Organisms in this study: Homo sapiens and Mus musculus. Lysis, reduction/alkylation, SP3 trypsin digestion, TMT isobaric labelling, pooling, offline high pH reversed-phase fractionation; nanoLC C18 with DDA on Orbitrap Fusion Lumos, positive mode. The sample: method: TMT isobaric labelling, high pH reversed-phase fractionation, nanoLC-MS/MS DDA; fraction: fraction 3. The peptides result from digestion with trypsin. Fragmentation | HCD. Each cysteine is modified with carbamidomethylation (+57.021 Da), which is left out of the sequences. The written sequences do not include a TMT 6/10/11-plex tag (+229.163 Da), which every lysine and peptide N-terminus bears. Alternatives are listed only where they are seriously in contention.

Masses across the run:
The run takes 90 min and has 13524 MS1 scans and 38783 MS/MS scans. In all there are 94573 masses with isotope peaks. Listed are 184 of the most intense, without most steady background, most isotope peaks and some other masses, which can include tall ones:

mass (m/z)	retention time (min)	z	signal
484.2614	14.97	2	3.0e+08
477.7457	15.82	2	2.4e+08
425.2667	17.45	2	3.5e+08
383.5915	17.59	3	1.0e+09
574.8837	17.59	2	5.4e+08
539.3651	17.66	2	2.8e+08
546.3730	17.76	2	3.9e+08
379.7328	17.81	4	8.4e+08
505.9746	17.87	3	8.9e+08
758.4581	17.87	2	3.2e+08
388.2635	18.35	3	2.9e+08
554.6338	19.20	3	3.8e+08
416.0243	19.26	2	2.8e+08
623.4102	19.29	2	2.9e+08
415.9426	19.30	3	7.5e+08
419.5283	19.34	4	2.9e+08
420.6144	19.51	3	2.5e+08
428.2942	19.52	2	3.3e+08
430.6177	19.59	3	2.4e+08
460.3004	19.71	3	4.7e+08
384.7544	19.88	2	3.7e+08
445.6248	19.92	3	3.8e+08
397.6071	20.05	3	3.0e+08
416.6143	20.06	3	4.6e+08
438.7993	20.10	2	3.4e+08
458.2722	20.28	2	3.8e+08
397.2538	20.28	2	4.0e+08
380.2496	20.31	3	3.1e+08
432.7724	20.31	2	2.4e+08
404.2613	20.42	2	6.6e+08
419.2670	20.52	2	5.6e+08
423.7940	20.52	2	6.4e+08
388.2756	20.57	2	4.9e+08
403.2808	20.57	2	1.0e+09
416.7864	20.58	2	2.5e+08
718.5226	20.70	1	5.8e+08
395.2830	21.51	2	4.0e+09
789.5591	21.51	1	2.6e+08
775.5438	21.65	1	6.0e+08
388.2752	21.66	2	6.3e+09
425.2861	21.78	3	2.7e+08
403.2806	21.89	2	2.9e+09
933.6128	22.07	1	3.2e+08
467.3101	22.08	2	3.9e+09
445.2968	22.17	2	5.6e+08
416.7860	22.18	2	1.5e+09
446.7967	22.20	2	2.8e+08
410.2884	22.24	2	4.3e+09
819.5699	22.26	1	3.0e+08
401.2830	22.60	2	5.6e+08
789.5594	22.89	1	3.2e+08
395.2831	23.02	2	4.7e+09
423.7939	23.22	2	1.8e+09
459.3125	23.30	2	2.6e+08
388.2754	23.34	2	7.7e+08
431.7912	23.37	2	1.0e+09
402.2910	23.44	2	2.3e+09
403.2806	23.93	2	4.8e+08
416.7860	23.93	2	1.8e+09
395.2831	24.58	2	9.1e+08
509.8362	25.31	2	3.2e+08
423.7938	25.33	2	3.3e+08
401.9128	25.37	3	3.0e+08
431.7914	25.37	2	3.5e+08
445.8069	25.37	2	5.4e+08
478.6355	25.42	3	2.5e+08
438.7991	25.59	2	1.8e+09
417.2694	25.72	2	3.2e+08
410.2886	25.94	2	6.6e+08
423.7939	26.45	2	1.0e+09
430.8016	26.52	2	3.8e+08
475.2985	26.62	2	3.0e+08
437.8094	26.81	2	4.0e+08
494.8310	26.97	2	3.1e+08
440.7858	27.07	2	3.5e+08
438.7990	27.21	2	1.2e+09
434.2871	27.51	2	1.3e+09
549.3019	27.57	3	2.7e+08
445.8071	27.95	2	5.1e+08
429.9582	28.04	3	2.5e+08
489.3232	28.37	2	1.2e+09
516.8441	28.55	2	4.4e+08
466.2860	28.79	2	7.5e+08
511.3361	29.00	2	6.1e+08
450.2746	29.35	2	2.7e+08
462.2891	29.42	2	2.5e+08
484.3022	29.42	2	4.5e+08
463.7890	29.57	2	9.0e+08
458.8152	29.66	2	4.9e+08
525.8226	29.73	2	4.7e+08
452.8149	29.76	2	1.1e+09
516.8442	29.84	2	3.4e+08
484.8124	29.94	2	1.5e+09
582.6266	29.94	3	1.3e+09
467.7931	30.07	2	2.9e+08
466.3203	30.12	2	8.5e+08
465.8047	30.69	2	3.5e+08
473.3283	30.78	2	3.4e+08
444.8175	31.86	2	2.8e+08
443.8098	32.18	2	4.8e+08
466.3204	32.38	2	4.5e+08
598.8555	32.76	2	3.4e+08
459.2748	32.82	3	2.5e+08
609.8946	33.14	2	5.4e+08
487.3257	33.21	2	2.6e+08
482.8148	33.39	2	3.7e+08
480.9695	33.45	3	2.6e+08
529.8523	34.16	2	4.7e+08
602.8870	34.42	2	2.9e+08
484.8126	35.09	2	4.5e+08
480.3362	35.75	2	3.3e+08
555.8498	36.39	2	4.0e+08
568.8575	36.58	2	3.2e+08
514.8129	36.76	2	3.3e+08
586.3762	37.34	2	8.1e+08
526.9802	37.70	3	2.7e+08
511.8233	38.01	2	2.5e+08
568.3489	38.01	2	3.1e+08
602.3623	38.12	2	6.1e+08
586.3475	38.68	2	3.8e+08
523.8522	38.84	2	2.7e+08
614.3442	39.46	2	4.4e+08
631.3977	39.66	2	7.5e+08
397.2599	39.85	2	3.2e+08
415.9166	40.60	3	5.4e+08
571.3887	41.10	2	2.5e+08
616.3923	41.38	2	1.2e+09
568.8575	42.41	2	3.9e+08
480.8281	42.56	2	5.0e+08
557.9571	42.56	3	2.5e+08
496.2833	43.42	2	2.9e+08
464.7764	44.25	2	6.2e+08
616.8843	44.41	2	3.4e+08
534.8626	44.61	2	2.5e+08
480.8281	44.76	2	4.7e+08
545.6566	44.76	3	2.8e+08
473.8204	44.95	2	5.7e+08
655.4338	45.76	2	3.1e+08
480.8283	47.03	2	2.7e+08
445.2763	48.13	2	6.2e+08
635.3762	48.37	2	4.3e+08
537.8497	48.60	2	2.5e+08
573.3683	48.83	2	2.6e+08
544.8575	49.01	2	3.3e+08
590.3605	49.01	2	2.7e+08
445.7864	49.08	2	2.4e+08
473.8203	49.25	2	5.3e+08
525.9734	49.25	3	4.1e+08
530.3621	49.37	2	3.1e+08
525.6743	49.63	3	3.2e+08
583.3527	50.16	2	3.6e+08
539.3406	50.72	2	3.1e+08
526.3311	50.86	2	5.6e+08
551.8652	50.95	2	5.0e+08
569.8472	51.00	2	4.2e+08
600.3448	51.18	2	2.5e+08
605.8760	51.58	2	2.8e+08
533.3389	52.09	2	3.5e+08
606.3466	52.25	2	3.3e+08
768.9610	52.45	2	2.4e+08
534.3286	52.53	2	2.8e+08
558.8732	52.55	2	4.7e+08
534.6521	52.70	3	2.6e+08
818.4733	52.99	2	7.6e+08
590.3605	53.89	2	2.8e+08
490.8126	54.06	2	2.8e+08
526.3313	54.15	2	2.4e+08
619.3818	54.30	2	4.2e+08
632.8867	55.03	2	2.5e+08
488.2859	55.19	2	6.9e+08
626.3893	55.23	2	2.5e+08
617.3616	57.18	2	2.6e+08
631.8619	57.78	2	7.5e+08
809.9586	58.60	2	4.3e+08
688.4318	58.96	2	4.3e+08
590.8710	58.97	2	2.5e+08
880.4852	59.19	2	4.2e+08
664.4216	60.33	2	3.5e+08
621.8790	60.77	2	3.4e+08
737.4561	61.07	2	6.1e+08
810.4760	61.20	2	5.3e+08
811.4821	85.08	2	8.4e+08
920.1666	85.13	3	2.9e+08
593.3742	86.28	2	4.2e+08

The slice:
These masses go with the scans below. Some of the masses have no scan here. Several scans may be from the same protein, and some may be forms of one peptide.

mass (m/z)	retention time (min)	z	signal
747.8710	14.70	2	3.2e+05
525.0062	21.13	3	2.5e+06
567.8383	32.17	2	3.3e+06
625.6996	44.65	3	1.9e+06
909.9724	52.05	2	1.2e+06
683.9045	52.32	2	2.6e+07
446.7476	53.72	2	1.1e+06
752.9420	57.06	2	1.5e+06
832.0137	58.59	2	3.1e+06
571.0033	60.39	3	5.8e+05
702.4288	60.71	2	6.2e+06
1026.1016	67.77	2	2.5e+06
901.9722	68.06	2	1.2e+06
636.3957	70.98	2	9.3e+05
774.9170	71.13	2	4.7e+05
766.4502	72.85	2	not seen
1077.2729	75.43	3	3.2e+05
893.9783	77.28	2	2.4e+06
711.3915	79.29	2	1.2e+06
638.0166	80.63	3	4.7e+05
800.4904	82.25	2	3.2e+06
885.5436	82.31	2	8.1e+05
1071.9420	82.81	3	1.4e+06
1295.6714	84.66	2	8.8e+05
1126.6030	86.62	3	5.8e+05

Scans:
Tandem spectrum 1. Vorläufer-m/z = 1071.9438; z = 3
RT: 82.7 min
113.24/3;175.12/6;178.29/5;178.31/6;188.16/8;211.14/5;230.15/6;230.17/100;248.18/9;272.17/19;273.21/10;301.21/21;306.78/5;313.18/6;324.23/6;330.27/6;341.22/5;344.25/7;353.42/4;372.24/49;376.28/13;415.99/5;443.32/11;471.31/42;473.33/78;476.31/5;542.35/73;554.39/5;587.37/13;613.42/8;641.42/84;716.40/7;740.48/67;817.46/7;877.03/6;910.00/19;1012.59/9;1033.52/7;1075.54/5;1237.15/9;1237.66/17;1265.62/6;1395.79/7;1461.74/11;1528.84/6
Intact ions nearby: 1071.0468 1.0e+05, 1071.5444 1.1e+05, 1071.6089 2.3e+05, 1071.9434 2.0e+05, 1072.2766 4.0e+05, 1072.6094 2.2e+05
Best hit: AAVAVVPLLSEDKPVTMSETENPK selected as M+1
Reliability: very strong
Next best: none in contention
Annotation: internal PL at 211.14 | cleaved tag at 230.17 | a1 at 273.21 | b1 at 301.21 | internal PLL at 324.23 | internal AVAV at 341.22 | a2 at 344.25 | b2 at 372.24 | y1 at 376.28 | a3 at 443.32 | b3 at 471.31 | y2 at 473.33 | b4 at 542.35 | internal KPV at 554.39 | y3 at 587.37 | a5 at 613.42 | b5 at 641.42 | y4 at 716.40 | b6 at 740.48 | y5 at 817.46 | y12 2+ at 910.00 | y15 2+ at 1075.54 | y18 2+ at 1237.15 | y9 at 1265.62 | y11 at 1461.74

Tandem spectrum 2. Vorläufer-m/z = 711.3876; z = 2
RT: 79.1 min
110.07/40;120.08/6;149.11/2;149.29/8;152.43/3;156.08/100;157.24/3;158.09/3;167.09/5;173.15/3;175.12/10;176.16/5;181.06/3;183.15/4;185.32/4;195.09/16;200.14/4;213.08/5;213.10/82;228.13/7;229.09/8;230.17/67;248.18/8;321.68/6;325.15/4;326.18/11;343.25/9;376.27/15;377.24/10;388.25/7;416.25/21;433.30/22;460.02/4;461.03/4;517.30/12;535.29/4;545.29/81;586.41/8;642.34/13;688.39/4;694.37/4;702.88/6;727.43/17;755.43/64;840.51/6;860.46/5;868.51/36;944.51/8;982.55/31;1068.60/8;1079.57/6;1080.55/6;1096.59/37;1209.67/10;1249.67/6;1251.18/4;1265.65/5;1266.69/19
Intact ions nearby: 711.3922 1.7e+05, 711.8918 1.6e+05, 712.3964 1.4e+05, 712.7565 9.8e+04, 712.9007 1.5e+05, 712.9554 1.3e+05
Best hit: WEPLLNNLGH
Reliability: very strong
Next best: none in contention
Annotation: imm. H at 110.07 | y1 at 156.08 | y2-H2O at 195.09 | internal LN-CO at 200.14 | y2 at 213.10 | internal LN at 228.13 | internal NN at 229.09 | cleaved tag at 230.17 | y3 at 326.18 | a1 at 388.25 | b1 at 416.25 | a2 at 517.30 | b2 at 545.29 | b3 at 642.34 | p-NH3 2+ at 702.88 | a4 at 727.43 | b4 at 755.43 | a5 at 840.51 | y8-NH3 at 860.46 | b5 at 868.51 | b6 at 982.55 | a7 at 1068.60 | b7-NH3 at 1079.57 | b7 at 1096.59 | b8 at 1209.67 | b9-NH3 at 1249.67 | b9 at 1266.69

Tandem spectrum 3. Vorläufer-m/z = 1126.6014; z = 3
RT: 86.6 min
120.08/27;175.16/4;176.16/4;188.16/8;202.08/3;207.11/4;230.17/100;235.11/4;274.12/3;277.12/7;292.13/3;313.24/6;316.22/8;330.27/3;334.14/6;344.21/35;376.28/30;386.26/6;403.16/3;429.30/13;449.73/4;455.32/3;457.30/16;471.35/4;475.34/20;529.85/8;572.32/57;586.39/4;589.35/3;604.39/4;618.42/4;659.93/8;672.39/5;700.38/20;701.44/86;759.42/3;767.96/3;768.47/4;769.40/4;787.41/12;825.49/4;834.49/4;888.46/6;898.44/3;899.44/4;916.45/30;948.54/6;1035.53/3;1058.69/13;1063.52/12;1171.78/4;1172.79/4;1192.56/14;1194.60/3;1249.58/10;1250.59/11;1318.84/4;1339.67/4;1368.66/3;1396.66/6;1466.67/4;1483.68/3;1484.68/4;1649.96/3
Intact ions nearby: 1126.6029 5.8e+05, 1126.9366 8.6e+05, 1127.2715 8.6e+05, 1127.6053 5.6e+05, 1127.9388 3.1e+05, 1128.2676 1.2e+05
Best hit: NIDQSEFEGFSFVNSEFLKPEVK
Reliability: very strong
Next best: none in contention
Annotation: imm. F at 120.08 | internal NS at 202.08 | internal FS-CO at 207.11 | cleaved tag at 230.17 | internal FS at 235.11 | internal GFS-H2O at 274.12 | internal EF at 277.12 | internal GFS at 292.13 | a1 at 316.22 | internal FEG at 334.14 | b1 at 344.21 | y1 at 376.28 | a2 at 429.30 | internal KP at 455.32 | b2 at 457.30 | internal LK at 471.35 | y2 at 475.34 | y5 2+ at 529.85 | b3 at 572.32 | y6 2+ at 586.39 | y3 at 604.39 | internal FLK at 618.42 | y7 2+ at 659.93 | a4 at 672.39 | b4 at 700.38 | y4 at 701.44 | a5 at 759.42 | y9 2+ at 767.96 | y9 2+ iso1 at 768.47 | b5-H2O at 769.40 | b5 at 787.41 | a6 at 888.46 | b6-H2O at 898.44 | b6-NH3 at 899.44 | b6 at 916.45 | a7 at 1035.53 | y5 at 1058.69 | b7 at 1063.52 | y6 at 1171.78 | y6 iso1 at 1172.79 | b8 at 1192.56 | b9 at 1249.58 | b9 iso1 at 1250.59 | y7 at 1318.84 | a10 at 1368.66 | b10 at 1396.66 | b11-NH3 at 1466.67 | b11 at 1483.68 | b11 iso1 at 1484.68

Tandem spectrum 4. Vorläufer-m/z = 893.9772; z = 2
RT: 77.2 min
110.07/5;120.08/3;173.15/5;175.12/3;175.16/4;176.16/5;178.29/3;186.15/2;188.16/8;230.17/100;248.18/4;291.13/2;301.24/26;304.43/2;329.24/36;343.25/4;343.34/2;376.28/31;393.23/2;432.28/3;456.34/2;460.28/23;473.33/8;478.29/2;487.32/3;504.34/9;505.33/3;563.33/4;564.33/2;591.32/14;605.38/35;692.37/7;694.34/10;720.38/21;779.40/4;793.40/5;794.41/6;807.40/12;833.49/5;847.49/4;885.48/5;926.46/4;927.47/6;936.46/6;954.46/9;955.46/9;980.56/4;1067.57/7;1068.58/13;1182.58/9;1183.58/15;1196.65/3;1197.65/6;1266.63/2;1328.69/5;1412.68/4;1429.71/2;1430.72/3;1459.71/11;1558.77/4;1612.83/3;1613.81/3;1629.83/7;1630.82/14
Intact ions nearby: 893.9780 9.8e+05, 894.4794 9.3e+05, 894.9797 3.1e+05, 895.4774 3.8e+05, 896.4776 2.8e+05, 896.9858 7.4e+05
Best hit: VMMESFIDTQK
Reliability: very strong
Next best: none in contention
Annotation: imm. F at 120.08 | cleaved tag at 230.17 | a1 at 301.24 | b1 at 329.24 | y1 at 376.28 | a2 at 432.28 | b2 at 460.28 | y2 at 504.34 | b3 at 591.32 | y3 at 605.38 | a5 at 779.40 | b5 at 807.40 | y5 at 833.49 | a6 at 926.46 | b6-H2O at 936.46 | b6 at 954.46 | b6 iso1 at 955.46 | y6 at 980.56 | b8 at 1182.58 | y8 at 1196.65

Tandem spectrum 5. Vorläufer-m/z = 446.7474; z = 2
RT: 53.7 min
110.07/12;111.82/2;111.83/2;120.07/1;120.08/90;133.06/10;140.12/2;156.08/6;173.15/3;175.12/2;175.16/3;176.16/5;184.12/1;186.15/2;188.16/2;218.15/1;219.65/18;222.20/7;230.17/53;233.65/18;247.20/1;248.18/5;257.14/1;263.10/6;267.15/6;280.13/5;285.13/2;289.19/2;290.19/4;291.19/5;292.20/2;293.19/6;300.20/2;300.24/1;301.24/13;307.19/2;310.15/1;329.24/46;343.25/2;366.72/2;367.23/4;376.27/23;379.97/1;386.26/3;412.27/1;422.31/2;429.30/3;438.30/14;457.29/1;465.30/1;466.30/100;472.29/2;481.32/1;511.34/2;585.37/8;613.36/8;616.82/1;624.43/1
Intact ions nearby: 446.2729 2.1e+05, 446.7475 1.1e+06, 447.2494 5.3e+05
Best hit: unknown

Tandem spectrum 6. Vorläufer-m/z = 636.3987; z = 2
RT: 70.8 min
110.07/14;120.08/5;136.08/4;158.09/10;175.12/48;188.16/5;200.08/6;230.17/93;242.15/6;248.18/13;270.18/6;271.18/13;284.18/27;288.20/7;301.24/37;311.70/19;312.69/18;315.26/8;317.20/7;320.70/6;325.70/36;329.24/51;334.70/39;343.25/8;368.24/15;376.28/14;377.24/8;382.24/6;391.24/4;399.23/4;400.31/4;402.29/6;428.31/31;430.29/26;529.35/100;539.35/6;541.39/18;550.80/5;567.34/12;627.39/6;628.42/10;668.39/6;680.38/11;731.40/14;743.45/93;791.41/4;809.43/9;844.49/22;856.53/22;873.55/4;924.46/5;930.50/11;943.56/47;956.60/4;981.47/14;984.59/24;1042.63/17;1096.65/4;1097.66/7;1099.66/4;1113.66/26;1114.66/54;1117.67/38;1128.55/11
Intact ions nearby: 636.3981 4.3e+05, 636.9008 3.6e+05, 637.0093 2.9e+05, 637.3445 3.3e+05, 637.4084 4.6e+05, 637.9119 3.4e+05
Best hit: VVLSDLQIR
Reliability: very strong
Next best: none in contention
Annotation: y1-NH3 at 158.09 | y1 at 175.12 | cleaved tag at 230.17 | internal LQ at 242.15 | y2-NH3 at 271.18 | y2 at 288.20 | a1 at 301.24 | b1 at 329.24 | y3-NH3 at 399.23 | a2 at 400.31 | b2 at 428.31 | y4 at 529.35 | b3 at 541.39 | b4 at 628.42 | y6 at 731.40 | b5 at 743.45 | y7 at 844.49 | b6 at 856.53 | y8 at 943.56 | a7 at 956.60 | b7 at 984.59

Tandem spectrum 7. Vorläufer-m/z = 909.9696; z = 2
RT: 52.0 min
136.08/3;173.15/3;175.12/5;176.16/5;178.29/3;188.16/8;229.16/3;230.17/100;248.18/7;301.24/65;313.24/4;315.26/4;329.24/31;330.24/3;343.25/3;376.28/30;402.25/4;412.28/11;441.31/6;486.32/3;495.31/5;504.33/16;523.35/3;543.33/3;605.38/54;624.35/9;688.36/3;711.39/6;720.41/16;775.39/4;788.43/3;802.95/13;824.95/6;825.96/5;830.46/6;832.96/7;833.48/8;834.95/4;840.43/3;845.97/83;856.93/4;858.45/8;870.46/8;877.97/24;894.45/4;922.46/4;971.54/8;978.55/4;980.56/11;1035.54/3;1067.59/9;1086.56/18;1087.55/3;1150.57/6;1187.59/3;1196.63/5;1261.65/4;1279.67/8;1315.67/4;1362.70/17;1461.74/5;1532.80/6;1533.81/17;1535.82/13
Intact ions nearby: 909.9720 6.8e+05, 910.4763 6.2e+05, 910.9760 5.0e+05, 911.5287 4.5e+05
Compared with scan 4, the neutral mass is about 31.98 Da heavier. Shared peaks include scan 4's b1, y1, y2, y3, y5, y6 and y8.
Best hit: VM[+15.9949]M[+15.9949]ESFIDTQK
Reliability: very strong
Next best: none in contention
Annotation: cleaved tag at 230.17 | a1 at 301.24 | b1 at 329.24 | y1 at 376.28 | b2-CH4SO at 412.28 | y2-H2O at 486.32 | y2 at 504.33 | y3 at 605.38 | y4 at 720.41 | b5-CH4SO at 775.39 | y5 at 833.48 | p-CH4SO 2+ at 877.97 | b6-CH4SO at 922.46 | y6 at 980.56 | b7-CH4SO at 1035.54 | y7 at 1067.59 | b8-CH4SO at 1150.57 | y8 at 1196.63 | y9-CH4SO at 1279.67

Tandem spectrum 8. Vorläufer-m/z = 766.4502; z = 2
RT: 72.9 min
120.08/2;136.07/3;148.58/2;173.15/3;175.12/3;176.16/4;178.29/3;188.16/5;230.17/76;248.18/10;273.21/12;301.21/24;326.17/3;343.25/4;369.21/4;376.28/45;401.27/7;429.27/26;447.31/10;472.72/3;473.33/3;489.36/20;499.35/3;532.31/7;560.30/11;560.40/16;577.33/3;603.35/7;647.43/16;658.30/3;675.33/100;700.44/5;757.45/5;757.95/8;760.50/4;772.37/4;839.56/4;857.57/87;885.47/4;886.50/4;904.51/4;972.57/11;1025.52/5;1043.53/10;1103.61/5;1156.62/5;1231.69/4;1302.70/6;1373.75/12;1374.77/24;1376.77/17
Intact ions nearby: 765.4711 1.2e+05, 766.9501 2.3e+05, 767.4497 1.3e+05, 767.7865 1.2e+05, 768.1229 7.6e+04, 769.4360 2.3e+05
Best hit: AQMDPLSALK
Reliability: very strong
Next best: none in contention
Annotation: cleaved tag at 230.17 | a1 at 273.21 | b1 at 301.21 | internal DPL at 326.17 | internal PLSA at 369.21 | y1 at 376.28 | a2 at 401.27 | b2 at 429.27 | y2 at 489.36 | a3 at 532.31 | b3 at 560.30 | y3 at 560.40 | y4 at 647.43 | b4-NH3 at 658.30 | b4 at 675.33 | p-H2O 2+ at 757.45 | p-H2O 2+ iso1 at 757.95 | y6-H2O at 839.56 | y6 at 857.57 | b6 at 885.47 | b8-H2O at 1025.52 | b8 at 1043.53 | b9 at 1156.62 | y9 at 1231.69

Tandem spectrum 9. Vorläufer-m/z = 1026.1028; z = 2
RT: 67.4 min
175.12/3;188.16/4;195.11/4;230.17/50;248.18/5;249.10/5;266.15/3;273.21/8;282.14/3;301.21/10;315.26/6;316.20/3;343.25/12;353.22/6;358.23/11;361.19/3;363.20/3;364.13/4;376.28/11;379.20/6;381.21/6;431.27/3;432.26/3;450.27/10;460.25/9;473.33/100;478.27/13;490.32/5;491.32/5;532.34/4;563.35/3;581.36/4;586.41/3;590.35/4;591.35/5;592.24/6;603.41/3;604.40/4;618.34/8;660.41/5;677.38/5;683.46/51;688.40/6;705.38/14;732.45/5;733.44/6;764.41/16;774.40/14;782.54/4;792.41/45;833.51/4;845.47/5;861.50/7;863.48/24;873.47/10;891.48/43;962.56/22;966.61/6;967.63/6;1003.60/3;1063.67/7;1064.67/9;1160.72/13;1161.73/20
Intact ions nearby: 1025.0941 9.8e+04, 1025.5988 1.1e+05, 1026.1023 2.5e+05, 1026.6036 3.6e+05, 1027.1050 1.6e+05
Best hit: AGPYSSVPPPSVPLPK
Reliability: very strong
Next best: none in contention
Annotation: internal PP at 195.11 | cleaved tag at 230.17 | a1 at 273.21 | internal PPS at 282.14 | b1 at 301.21 | b2 at 358.23 | y1 at 376.28 | internal PPPS at 379.20 | internal SVPP at 381.21 | y2 at 473.33 | internal PPPSV at 478.27 | y8 2+ at 532.34 | y3 at 586.41 | a4 at 590.35 | internal PPSVPL at 591.35 | b4 at 618.34 | a5 at 677.38 | y4 at 683.46 | b5 at 705.38 | a6 at 764.41 | b6-H2O at 774.40 | y5 at 782.54 | b6 at 792.41 | a7 at 863.48 | b7-H2O at 873.47 | b7 at 891.48 | y7 at 966.61 | y8 at 1063.67 | y8 iso1 at 1064.67 | y9 at 1160.72

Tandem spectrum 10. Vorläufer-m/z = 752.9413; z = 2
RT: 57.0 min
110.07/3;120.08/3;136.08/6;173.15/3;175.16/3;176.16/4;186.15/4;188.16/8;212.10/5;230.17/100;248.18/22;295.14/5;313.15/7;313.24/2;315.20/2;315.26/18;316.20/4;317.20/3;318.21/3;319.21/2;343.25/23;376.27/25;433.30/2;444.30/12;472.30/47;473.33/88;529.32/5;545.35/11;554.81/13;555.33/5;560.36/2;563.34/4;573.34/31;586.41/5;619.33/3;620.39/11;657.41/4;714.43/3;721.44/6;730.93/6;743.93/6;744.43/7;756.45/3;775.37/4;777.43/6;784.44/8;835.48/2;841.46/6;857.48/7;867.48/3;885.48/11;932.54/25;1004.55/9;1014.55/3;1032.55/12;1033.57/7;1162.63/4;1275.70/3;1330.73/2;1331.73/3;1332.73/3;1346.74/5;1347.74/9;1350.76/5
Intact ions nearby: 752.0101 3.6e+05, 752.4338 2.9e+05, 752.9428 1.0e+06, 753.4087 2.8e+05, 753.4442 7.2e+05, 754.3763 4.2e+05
Best hit: LETPNTFPK
Reliability: very strong
Next best: none in contention
Annotation: imm. F at 120.08 | internal PN at 212.10 | cleaved tag at 230.17 | internal TPN-H2O at 295.14 | internal TPN at 313.15 | a1 at 315.26 | b1 at 343.25 | y1 at 376.27 | a2 at 444.30 | b2 at 472.30 | y2 at 473.33 | a3 at 545.35 | b3-H2O at 555.33 | b3 at 573.34 | y3 at 620.39 | y4 at 721.44 | p-H2O 2+ at 743.93 | p-NH3 2+ at 744.43 | a5 at 756.45 | b5 at 784.44 | y5 at 835.48 | a6 at 857.48 | b6-H2O at 867.48 | b6 at 885.48 | y6 at 932.54 | a7 at 1004.55 | b7 at 1032.55 | y8 at 1162.63

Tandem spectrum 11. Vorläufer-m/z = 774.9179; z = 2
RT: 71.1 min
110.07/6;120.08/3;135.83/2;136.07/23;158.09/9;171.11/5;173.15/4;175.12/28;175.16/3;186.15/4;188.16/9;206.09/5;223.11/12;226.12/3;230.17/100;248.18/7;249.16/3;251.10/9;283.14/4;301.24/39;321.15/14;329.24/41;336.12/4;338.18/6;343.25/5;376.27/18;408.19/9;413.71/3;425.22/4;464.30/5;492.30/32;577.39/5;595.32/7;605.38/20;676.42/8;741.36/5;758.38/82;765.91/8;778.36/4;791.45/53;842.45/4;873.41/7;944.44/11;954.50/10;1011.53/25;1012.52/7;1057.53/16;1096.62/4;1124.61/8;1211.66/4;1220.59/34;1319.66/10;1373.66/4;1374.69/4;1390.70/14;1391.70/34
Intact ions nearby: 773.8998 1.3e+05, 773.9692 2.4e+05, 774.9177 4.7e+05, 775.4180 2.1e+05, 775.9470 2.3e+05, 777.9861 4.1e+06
Best hit: VYLADYGLSYR
Reliability: very strong
Next best: none in contention
Annotation: imm. Y at 136.07 | y1-NH3 at 158.09 | internal GL at 171.11 | y1 at 175.12 | internal SY-CO at 223.11 | cleaved tag at 230.17 | internal SY at 251.10 | a1 at 301.24 | y2-NH3 at 321.15 | b1 at 329.24 | y2 at 338.18 | y3-NH3 at 408.19 | a2 at 464.30 | b2 at 492.30 | a3 at 577.39 | y5 at 595.32 | b3 at 605.38 | b4 at 676.42 | y6-NH3 at 741.36 | y6 at 758.38 | p-H2O 2+ at 765.91 | b5 at 791.45 | y7 at 873.41 | y8 at 944.44 | b6 at 954.50 | b7 at 1011.53 | y9 at 1057.53 | a8 at 1096.62 | b8 at 1124.61 | y10 at 1220.59

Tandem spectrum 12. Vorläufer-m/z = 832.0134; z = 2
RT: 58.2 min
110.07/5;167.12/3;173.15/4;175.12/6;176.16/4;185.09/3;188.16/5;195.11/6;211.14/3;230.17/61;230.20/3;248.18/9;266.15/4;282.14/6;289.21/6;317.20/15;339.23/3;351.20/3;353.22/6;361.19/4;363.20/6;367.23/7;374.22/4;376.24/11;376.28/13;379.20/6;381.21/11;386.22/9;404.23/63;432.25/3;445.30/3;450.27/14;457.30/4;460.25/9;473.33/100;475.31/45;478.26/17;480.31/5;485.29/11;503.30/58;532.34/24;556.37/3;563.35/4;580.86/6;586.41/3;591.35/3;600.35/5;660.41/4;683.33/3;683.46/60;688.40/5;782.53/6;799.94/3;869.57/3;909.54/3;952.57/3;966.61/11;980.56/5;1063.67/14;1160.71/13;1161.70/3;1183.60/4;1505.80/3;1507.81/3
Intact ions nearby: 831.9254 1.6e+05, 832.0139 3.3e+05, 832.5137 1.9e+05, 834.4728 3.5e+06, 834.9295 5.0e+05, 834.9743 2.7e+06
Relative to scan 9, the neutral mass is about 388.18 Da lighter. The peaks in common include that scan's y2, y3, y4, y5, y7, y8, y8 2+ and y9. Moved by the same mass: that scan's b5 to 317.20 (b1 here), b6 to 404.23 (b2 here), b7 to 503.30 (b3 here).
Best hit: SSVPPPSVPLPK
Reliability: very strong
Next best: none in contention
Annotation: internal PP-CO at 167.12 | internal PS at 185.09 | internal PP at 195.11 | internal PL at 211.14 | cleaved tag at 230.17 | internal PPS at 282.14 | a1 at 289.21 | b1 at 317.20 | a2 at 376.24 | y1 at 376.28 | internal PPPS at 379.20 | internal SVPP at 381.21 | b2-H2O at 386.22 | b2 at 404.23 | y2 at 473.33 | a3 at 475.31 | internal PPPSV at 478.26 | b3-H2O at 485.29 | b3 at 503.30 | y8 2+ at 532.34 | y9 2+ at 580.86 | y3 at 586.41 | internal PPSVPL at 591.35 | b4 at 600.35 | y4 at 683.46 | y5 at 782.53 | y6 at 869.57 | a8 at 952.57 | y7 at 966.61 | b8 at 980.56 | y8 at 1063.67 | y9 at 1160.71

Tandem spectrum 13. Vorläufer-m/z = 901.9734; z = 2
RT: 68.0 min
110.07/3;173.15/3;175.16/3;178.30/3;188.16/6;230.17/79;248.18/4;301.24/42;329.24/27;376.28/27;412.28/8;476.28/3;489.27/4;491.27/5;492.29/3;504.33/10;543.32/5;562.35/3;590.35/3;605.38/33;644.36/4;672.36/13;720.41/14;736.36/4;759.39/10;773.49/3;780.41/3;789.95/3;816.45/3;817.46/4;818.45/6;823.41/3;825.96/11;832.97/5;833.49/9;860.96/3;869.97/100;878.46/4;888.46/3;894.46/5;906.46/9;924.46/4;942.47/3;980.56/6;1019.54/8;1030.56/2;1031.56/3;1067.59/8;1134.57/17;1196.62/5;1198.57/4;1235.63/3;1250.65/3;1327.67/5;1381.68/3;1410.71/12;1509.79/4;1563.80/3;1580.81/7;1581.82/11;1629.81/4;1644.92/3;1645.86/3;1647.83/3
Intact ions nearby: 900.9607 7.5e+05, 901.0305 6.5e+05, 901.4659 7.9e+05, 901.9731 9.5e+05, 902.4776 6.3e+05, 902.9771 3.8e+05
Compared with scan 7, the neutral mass is about 15.99 Da lighter. Shared peaks include scan 7's b1, y1, y2, y3, y4, y5, y6 and y7.
Best hit: VM[+15.9949]MESFIDTQK
Reliability: very strong
Next best: none in contention
Annotation: cleaved tag at 230.17 | a1 at 301.24 | b1 at 329.24 | y1 at 376.28 | b2-CH4SO at 412.28 | b2 at 476.28 | y2 at 504.33 | b3-CH4SO at 543.32 | y3 at 605.38 | b4-CH4SO at 672.36 | y4 at 720.41 | b4 at 736.36 | b5-CH4SO at 759.39 | y5 at 833.49 | p-CH4SO 2+ at 869.97 | b6-CH4SO at 906.46 | y6 at 980.56 | b7-CH4SO at 1019.54 | y7 at 1067.59 | b8-CH4SO at 1134.57 | b8 at 1198.57 | y9 at 1327.67 | y10-CH4SO at 1410.71

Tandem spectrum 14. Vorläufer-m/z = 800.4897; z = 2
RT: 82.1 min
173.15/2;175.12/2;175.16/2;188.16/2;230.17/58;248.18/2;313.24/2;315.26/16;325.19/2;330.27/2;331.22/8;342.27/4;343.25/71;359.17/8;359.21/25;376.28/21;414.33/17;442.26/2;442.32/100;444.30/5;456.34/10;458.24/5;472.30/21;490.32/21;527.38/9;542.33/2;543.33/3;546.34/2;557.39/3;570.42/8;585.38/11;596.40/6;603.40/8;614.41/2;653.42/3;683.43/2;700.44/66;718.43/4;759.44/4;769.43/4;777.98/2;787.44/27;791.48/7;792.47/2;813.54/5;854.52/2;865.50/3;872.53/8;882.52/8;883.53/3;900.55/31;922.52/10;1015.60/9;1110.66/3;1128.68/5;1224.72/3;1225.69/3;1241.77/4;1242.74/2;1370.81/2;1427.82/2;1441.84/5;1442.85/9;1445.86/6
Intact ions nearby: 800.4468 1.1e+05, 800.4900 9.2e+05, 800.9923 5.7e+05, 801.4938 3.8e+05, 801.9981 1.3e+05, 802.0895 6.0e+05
Best hit: ELLDSLPLNK
Reliability: very strong
Next best: none in contention
Annotation: cleaved tag at 230.17 | internal PLN at 325.19 | a1 at 331.22 | b1 at 359.21 | y1 at 376.28 | a2 at 444.30 | b2 at 472.30 | y2 at 490.32 | a3 at 557.39 | b3 at 585.38 | y3 at 603.40 | y4-NH3 at 683.43 | a5 at 759.44 | b5-H2O at 769.43 | b5 at 787.44 | p-H2O 2+ at 791.48 | y5 at 813.54 | b6-H2O at 882.52 | y6-NH3 at 883.53 | y7 at 1015.60 | b8 at 1110.66 | y8 at 1128.68 | b9 at 1224.72 | y9 at 1241.77

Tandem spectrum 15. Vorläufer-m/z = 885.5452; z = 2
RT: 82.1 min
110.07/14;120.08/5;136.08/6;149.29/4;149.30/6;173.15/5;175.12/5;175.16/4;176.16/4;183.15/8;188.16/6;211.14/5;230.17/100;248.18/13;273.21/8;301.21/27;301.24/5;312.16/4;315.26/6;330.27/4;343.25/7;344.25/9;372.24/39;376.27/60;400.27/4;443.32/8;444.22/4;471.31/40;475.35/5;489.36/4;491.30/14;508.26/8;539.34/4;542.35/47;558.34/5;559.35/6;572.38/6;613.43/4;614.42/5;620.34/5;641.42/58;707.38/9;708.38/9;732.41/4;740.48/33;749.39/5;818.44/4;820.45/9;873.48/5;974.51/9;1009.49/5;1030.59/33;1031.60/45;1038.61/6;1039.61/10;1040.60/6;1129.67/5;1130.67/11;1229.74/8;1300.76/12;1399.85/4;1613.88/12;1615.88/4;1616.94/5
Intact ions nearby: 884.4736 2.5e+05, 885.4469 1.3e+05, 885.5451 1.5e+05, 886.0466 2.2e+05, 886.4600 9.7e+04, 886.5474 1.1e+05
Best hit: AAVAVVPLLSEDK
Reliability: very strong
Next best: none in contention
Annotation: internal PL-CO at 183.15 | internal PL at 211.14 | cleaved tag at 230.17 | a1 at 273.21 | b1 at 301.21 | a2 at 344.25 | b2 at 372.24 | y1 at 376.27 | a3 at 443.32 | b3 at 471.31 | y2 at 491.30 | b4 at 542.35 | y3 at 620.34 | b5 at 641.42 | y4 at 707.38 | b6 at 740.48 | y5 at 820.45 | y7 at 1030.59 | y8 at 1129.67

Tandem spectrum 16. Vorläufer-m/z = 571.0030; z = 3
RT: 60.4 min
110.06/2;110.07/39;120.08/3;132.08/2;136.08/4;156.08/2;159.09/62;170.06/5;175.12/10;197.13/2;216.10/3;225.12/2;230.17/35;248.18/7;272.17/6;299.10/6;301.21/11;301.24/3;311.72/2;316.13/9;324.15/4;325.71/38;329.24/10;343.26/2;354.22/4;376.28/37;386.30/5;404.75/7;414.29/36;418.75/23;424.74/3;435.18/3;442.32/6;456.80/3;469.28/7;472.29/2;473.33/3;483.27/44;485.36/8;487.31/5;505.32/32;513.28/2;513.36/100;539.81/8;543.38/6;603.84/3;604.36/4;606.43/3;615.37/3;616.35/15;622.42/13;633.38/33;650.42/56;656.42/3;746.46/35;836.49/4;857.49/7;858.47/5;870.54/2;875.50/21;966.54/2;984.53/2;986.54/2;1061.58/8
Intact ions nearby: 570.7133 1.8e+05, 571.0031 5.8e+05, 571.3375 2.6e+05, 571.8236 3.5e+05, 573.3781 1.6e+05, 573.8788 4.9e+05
Best hit: ALVHWELQEK
Reliability: very strong
Next best: none in contention
Annotation: imm. H at 110.07 | imm. W at 159.09 | cleaved tag at 230.17 | b1 at 301.21 | internal WE at 316.13 | internal HW at 324.15 | b4 2+ at 325.71 | y1 at 376.28 | a2 at 386.30 | b2 at 414.29 | b5 2+ at 418.75 | b6 2+ at 483.27 | a3 at 485.36 | y2-H2O at 487.31 | y2 at 505.32 | b3 at 513.36 | b7 2+ at 539.81 | b8 2+ at 603.84 | y3-H2O at 615.37 | y3-NH3 at 616.35 | a4 at 622.42 | y3 at 633.38 | b4 at 650.42 | y4 at 746.46 | b5 at 836.49 | y5-H2O at 857.49 | y5-NH3 at 858.47 | y5 at 875.50 | y6 at 1061.58

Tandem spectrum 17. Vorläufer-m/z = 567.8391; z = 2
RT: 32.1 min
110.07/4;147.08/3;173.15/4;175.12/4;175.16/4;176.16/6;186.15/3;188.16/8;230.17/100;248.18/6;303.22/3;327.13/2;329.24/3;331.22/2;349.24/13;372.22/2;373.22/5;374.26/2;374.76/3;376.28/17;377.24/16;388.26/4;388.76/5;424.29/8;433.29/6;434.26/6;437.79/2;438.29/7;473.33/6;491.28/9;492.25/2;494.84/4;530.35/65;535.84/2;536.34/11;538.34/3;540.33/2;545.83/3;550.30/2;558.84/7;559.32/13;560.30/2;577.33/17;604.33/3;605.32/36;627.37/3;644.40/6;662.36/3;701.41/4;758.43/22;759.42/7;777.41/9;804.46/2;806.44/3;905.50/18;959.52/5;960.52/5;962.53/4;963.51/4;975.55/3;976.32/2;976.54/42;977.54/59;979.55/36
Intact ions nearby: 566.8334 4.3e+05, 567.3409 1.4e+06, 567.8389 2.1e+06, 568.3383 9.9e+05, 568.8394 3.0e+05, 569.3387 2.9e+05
Best hit: FGGNPGK
Reliability: very strong
Next best: none in contention
Annotation: cleaved tag at 230.17 | a1 at 349.24 | y1 at 376.28 | b1 at 377.24 | y2 at 433.29 | b2 at 434.26 | b3 at 491.28 | y3 at 530.35 | p-H2O 2+ at 558.84 | p-NH3 2+ at 559.32 | a4 at 577.33 | b4 at 605.32 | y4-NH3 at 627.37 | y4 at 644.40 | y5 at 701.41 | y6 at 758.43

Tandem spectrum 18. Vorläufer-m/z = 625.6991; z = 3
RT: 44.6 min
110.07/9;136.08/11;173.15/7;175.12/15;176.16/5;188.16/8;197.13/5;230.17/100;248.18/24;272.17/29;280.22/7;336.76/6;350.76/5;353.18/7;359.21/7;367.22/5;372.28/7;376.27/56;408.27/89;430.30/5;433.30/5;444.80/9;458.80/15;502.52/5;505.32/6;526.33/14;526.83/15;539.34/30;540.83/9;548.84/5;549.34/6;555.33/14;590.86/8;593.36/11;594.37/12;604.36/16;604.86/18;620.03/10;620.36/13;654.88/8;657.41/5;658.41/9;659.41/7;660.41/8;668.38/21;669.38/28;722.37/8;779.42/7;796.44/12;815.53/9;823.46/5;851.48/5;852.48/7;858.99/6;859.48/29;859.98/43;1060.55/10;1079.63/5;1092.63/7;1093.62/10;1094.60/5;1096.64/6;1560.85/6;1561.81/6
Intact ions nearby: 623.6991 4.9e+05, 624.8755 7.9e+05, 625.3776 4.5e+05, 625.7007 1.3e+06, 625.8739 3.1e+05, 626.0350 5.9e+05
Best hit: KLDTYQEYK
Reliability: very strong
Next best: none in contention
Annotation: imm. Y at 136.08 | cleaved tag at 230.17 | b2 2+ at 350.76 | y1 at 376.27 | b3 2+ at 408.27 | b4 2+ at 458.80 | y2 at 539.34 | b6 2+ at 604.36 | b6 2+ iso1 at 604.86 | y3 at 668.38 | y4-NH3 at 779.42 | y4 at 796.44 | b3 at 815.53 | y6 at 1060.55

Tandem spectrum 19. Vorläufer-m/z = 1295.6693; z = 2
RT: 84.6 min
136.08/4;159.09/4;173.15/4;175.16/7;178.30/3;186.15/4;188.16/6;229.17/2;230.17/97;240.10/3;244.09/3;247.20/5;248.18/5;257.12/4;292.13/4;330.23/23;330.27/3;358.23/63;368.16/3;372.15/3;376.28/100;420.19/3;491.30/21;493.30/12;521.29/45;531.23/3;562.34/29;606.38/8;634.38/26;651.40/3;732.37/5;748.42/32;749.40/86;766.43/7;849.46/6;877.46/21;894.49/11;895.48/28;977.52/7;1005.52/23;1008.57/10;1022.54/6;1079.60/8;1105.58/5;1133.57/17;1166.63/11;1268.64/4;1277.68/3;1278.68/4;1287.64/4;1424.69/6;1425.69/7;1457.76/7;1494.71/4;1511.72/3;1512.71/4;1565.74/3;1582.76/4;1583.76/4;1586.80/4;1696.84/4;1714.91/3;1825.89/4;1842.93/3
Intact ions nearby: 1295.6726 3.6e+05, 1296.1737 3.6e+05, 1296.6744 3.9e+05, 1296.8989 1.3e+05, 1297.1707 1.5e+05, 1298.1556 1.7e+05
Best hit: QYLDQQQYQSALFWADK
Reliability: very strong
Next best: none in contention
Annotation: imm. Y at 136.08 | imm. W at 159.09 | cleaved tag at 230.17 | internal DQ at 244.09 | internal QQ at 257.12 | internal QY at 292.13 | a1 at 330.23 | b1 at 358.23 | y1 at 376.28 | internal QQY at 420.19 | y2 at 491.30 | a2 at 493.30 | b2 at 521.29 | y3 at 562.34 | a3 at 606.38 | b3 at 634.38 | b4-NH3 at 732.37 | y4 at 748.42 | b4 at 749.40 | b5 at 877.46 | y5 at 895.48 | a6 at 977.52 | b6 at 1005.52 | y6 at 1008.57 | y7 at 1079.60 | a7 at 1105.58 | b7 at 1133.57 | y8 at 1166.63 | b9 at 1424.69 | b9 iso1 at 1425.69 | y10 at 1457.76 | b10-NH3 at 1494.71 | b10 at 1511.72 | b10 iso1 at 1512.71 | b11-NH3 at 1565.74 | b11 at 1582.76 | b11 iso1 at 1583.76 | y12-NH3 at 1696.84 | b13-NH3 at 1825.89 | b13 at 1842.93

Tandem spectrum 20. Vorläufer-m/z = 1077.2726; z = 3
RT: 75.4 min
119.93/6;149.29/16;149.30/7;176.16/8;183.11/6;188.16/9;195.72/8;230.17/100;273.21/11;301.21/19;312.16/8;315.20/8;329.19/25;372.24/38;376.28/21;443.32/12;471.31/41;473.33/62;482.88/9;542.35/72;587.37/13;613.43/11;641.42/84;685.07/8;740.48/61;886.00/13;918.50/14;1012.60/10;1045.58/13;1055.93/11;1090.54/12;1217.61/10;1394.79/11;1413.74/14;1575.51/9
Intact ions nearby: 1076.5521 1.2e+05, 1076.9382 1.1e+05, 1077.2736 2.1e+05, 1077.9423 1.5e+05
Best hit: AAVAVVPLLSEDKPVTM[+15.9949]SETENPK selected as M+1
Reliability: strong
Next best: none in contention
Annotation: cleaved tag at 230.17 | a1 at 273.21 | b1 at 301.21 | b2 at 372.24 | y1 at 376.28 | a3 at 443.32 | b3 at 471.31 | y2 at 473.33 | b4 at 542.35 | y3 at 587.37 | b5 at 641.42 | b6 at 740.48 | y9-CH4SO at 1217.61 | b12 at 1394.79 | y11-CH4SO at 1413.74

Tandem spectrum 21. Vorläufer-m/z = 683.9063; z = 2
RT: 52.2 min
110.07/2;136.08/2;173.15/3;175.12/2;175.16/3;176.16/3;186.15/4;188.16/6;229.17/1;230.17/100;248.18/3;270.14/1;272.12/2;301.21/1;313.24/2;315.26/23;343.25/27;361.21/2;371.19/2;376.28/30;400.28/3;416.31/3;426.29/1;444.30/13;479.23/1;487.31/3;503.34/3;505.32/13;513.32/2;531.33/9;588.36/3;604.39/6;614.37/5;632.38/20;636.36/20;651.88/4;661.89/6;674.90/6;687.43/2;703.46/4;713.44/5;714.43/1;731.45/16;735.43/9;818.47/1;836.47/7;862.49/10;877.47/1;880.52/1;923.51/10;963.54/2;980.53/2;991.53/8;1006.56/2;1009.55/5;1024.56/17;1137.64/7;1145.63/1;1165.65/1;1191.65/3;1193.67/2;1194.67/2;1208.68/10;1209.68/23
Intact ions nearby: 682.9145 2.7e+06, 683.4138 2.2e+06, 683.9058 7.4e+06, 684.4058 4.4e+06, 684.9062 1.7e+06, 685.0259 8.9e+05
Best hit: LTSTVMEK
Reliability: very strong
Next best: none in contention
Annotation: cleaved tag at 230.17 | a1 at 315.26 | b1 at 343.25 | y1 at 376.28 | a2 at 416.31 | b2-H2O at 426.29 | b2 at 444.30 | y2-H2O at 487.31 | a3 at 503.34 | y2 at 505.32 | b3-H2O at 513.32 | b3 at 531.33 | a4 at 604.39 | b4-H2O at 614.37 | b4 at 632.38 | y3 at 636.36 | p-H2O 2+ at 674.90 | a5 at 703.46 | b5-H2O at 713.44 | b5 at 731.45 | y4 at 735.43 | y5-H2O at 818.47 | y5 at 836.47 | b6 at 862.49 | y6 at 923.51 | a7 at 963.54 | b7 at 991.53 | y7 at 1024.56

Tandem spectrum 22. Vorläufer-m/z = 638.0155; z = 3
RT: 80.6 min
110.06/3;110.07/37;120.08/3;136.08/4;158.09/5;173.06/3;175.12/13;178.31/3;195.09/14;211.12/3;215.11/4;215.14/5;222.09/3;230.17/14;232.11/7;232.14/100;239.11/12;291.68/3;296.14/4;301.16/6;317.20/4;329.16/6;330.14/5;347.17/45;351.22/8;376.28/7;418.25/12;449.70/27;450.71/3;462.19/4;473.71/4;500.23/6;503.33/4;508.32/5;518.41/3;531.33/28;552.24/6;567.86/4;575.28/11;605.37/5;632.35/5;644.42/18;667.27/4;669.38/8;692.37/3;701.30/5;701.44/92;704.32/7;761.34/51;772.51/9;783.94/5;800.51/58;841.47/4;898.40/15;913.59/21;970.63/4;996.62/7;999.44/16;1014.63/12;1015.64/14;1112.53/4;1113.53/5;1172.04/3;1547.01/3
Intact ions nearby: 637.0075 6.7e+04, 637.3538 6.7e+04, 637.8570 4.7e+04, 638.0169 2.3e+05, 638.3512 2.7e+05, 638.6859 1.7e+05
Best hit: STLLGVLTHGELDN[+0.9840]GR
Reliability: very strong
Next best: none in contention
Annotation: imm. H at 110.07 | y1-NH3 at 158.09 | internal N[+0.9840]G at 173.06 | y1 at 175.12 | internal HG at 195.09 | internal TH-CO at 211.12 | y2-NH3 at 215.11 | internal TL at 215.14 | cleaved tag at 230.17 | y2 at 232.14 | internal TH at 239.11 | internal THG at 296.14 | b1 at 317.20 | y3-H2O at 329.16 | y3-NH3 at 330.14 | y3 at 347.17 | b2 at 418.25 | y8 2+ at 449.70 | y4 at 462.19 | y9 2+ at 500.23 | a3 at 503.33 | b3 at 531.33 | y5 at 575.28 | b4 at 644.42 | b11 2+ at 669.38 | b5 at 701.44 | y6 at 704.32 | y7 at 761.34 | a6 at 772.51 | b6 at 800.51 | y8 at 898.40 | b7 at 913.59 | y9 at 999.44 | b8 at 1014.63 | b8 iso1 at 1015.64 | y10 at 1112.53 | y10 iso1 at 1113.53

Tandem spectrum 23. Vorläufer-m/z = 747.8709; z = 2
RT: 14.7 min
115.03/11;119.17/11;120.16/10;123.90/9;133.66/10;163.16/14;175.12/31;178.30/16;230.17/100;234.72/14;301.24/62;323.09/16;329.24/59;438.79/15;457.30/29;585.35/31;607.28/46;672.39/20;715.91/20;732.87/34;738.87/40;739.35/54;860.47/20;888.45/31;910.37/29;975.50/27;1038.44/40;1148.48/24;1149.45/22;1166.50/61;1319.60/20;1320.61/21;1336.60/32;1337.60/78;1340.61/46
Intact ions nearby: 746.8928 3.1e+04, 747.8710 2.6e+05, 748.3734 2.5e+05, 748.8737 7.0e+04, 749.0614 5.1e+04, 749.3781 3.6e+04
Best hit: VQQSSESSGNSR
Reliability: very strong
Next best: none in contention
Annotation: y1 at 175.12 | cleaved tag at 230.17 | a1 at 301.24 | b1 at 329.24 | b2 at 457.30 | b3 at 585.35 | y6 at 607.28 | b4 at 672.39 | p-H2O 2+ at 738.87 | p-NH3 2+ at 739.35 | a6 at 860.47 | b6 at 888.45 | y9 at 910.37 | b7 at 975.50 | y10 at 1038.44 | y11-H2O at 1148.48 | y11-NH3 at 1149.45 | y11 at 1166.50 | b11 at 1320.61

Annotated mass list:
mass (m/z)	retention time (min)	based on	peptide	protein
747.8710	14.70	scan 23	VQQSSESSGNSR	Zc3h11a
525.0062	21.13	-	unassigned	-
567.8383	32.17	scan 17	FGGNPGK	Mkln1
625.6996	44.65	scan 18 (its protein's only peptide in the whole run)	KLDTYQEYK	Adat1 (rests on one peptide)
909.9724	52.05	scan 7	VM[+15.9949]M[+15.9949]ESFIDTQK	Mcm2
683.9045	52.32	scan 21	LTSTVMEK	Cdc16
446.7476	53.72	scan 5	unassigned	-
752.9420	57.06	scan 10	LETPNTFPK	Nolc1
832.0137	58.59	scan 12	SSVPPPSVPLPK	Nolc1
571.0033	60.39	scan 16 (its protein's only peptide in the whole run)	ALVHWELQEK	Spice1 (rests on one peptide)
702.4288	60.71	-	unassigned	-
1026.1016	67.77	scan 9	AGPYSSVPPPSVPLPK	Nolc1
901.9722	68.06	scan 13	VM[+15.9949]MESFIDTQK	Mcm2
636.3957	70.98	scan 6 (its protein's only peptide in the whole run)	VVLSDLQIR	Baz2a (rests on one peptide)
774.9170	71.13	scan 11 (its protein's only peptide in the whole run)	VYLADYGLSYR	Vrk2 (rests on one peptide)
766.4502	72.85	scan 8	AQMDPLSALK	Mkln1
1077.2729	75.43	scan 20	AAVAVVPLLSEDKPVTM[+15.9949]SETENPK selected as M+1	Zc3h11a
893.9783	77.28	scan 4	VMMESFIDTQK	Mcm2
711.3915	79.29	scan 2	WEPLLNNLGH	Cdc16
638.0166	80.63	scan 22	STLLGVLTHGELDN[+0.9840]GR	Gtpbp1
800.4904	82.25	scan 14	ELLDSLPLNK	Cdc16
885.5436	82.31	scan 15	AAVAVVPLLSEDK	Zc3h11a
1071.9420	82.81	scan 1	AAVAVVPLLSEDKPVTMSETENPK selected as M+1	Zc3h11a
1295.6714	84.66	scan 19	QYLDQQQYQSALFWADK	Cdc16
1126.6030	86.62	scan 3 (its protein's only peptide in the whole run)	NIDQSEFEGFSFVNSEFLKPEVK	Prkcb (or a close relative) (rests on one peptide)

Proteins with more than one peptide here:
- Scans 1, 15, 20 and 23: 3 peptides of Zinc finger CCCH domain-containing protein 11A (Zc3h11a, Q6NZF1). These scans cover residues 461-472 and 682-705 of its 792 residues.
- Scans 2, 14, 19 and 21: 4 peptides of Cell division cycle protein 16 homolog (Cdc16, Q8R349). These scans cover residues 12-28, 183-192, 253-260 and 444-453 of its 620 residues.
- Scans 8 and 17: 2 peptides of Muskelin (Mkln1, O89050). These scans cover residues 601-607 and 648-657 of its 735 residues.
- Scans 9, 10 and 12: 3 peptides of Nucleolar and coiled-body phosphoprotein 1 (Nolc1, E9Q5C9). These scans cover residues 295-310 and 608-616 of its 702 residues.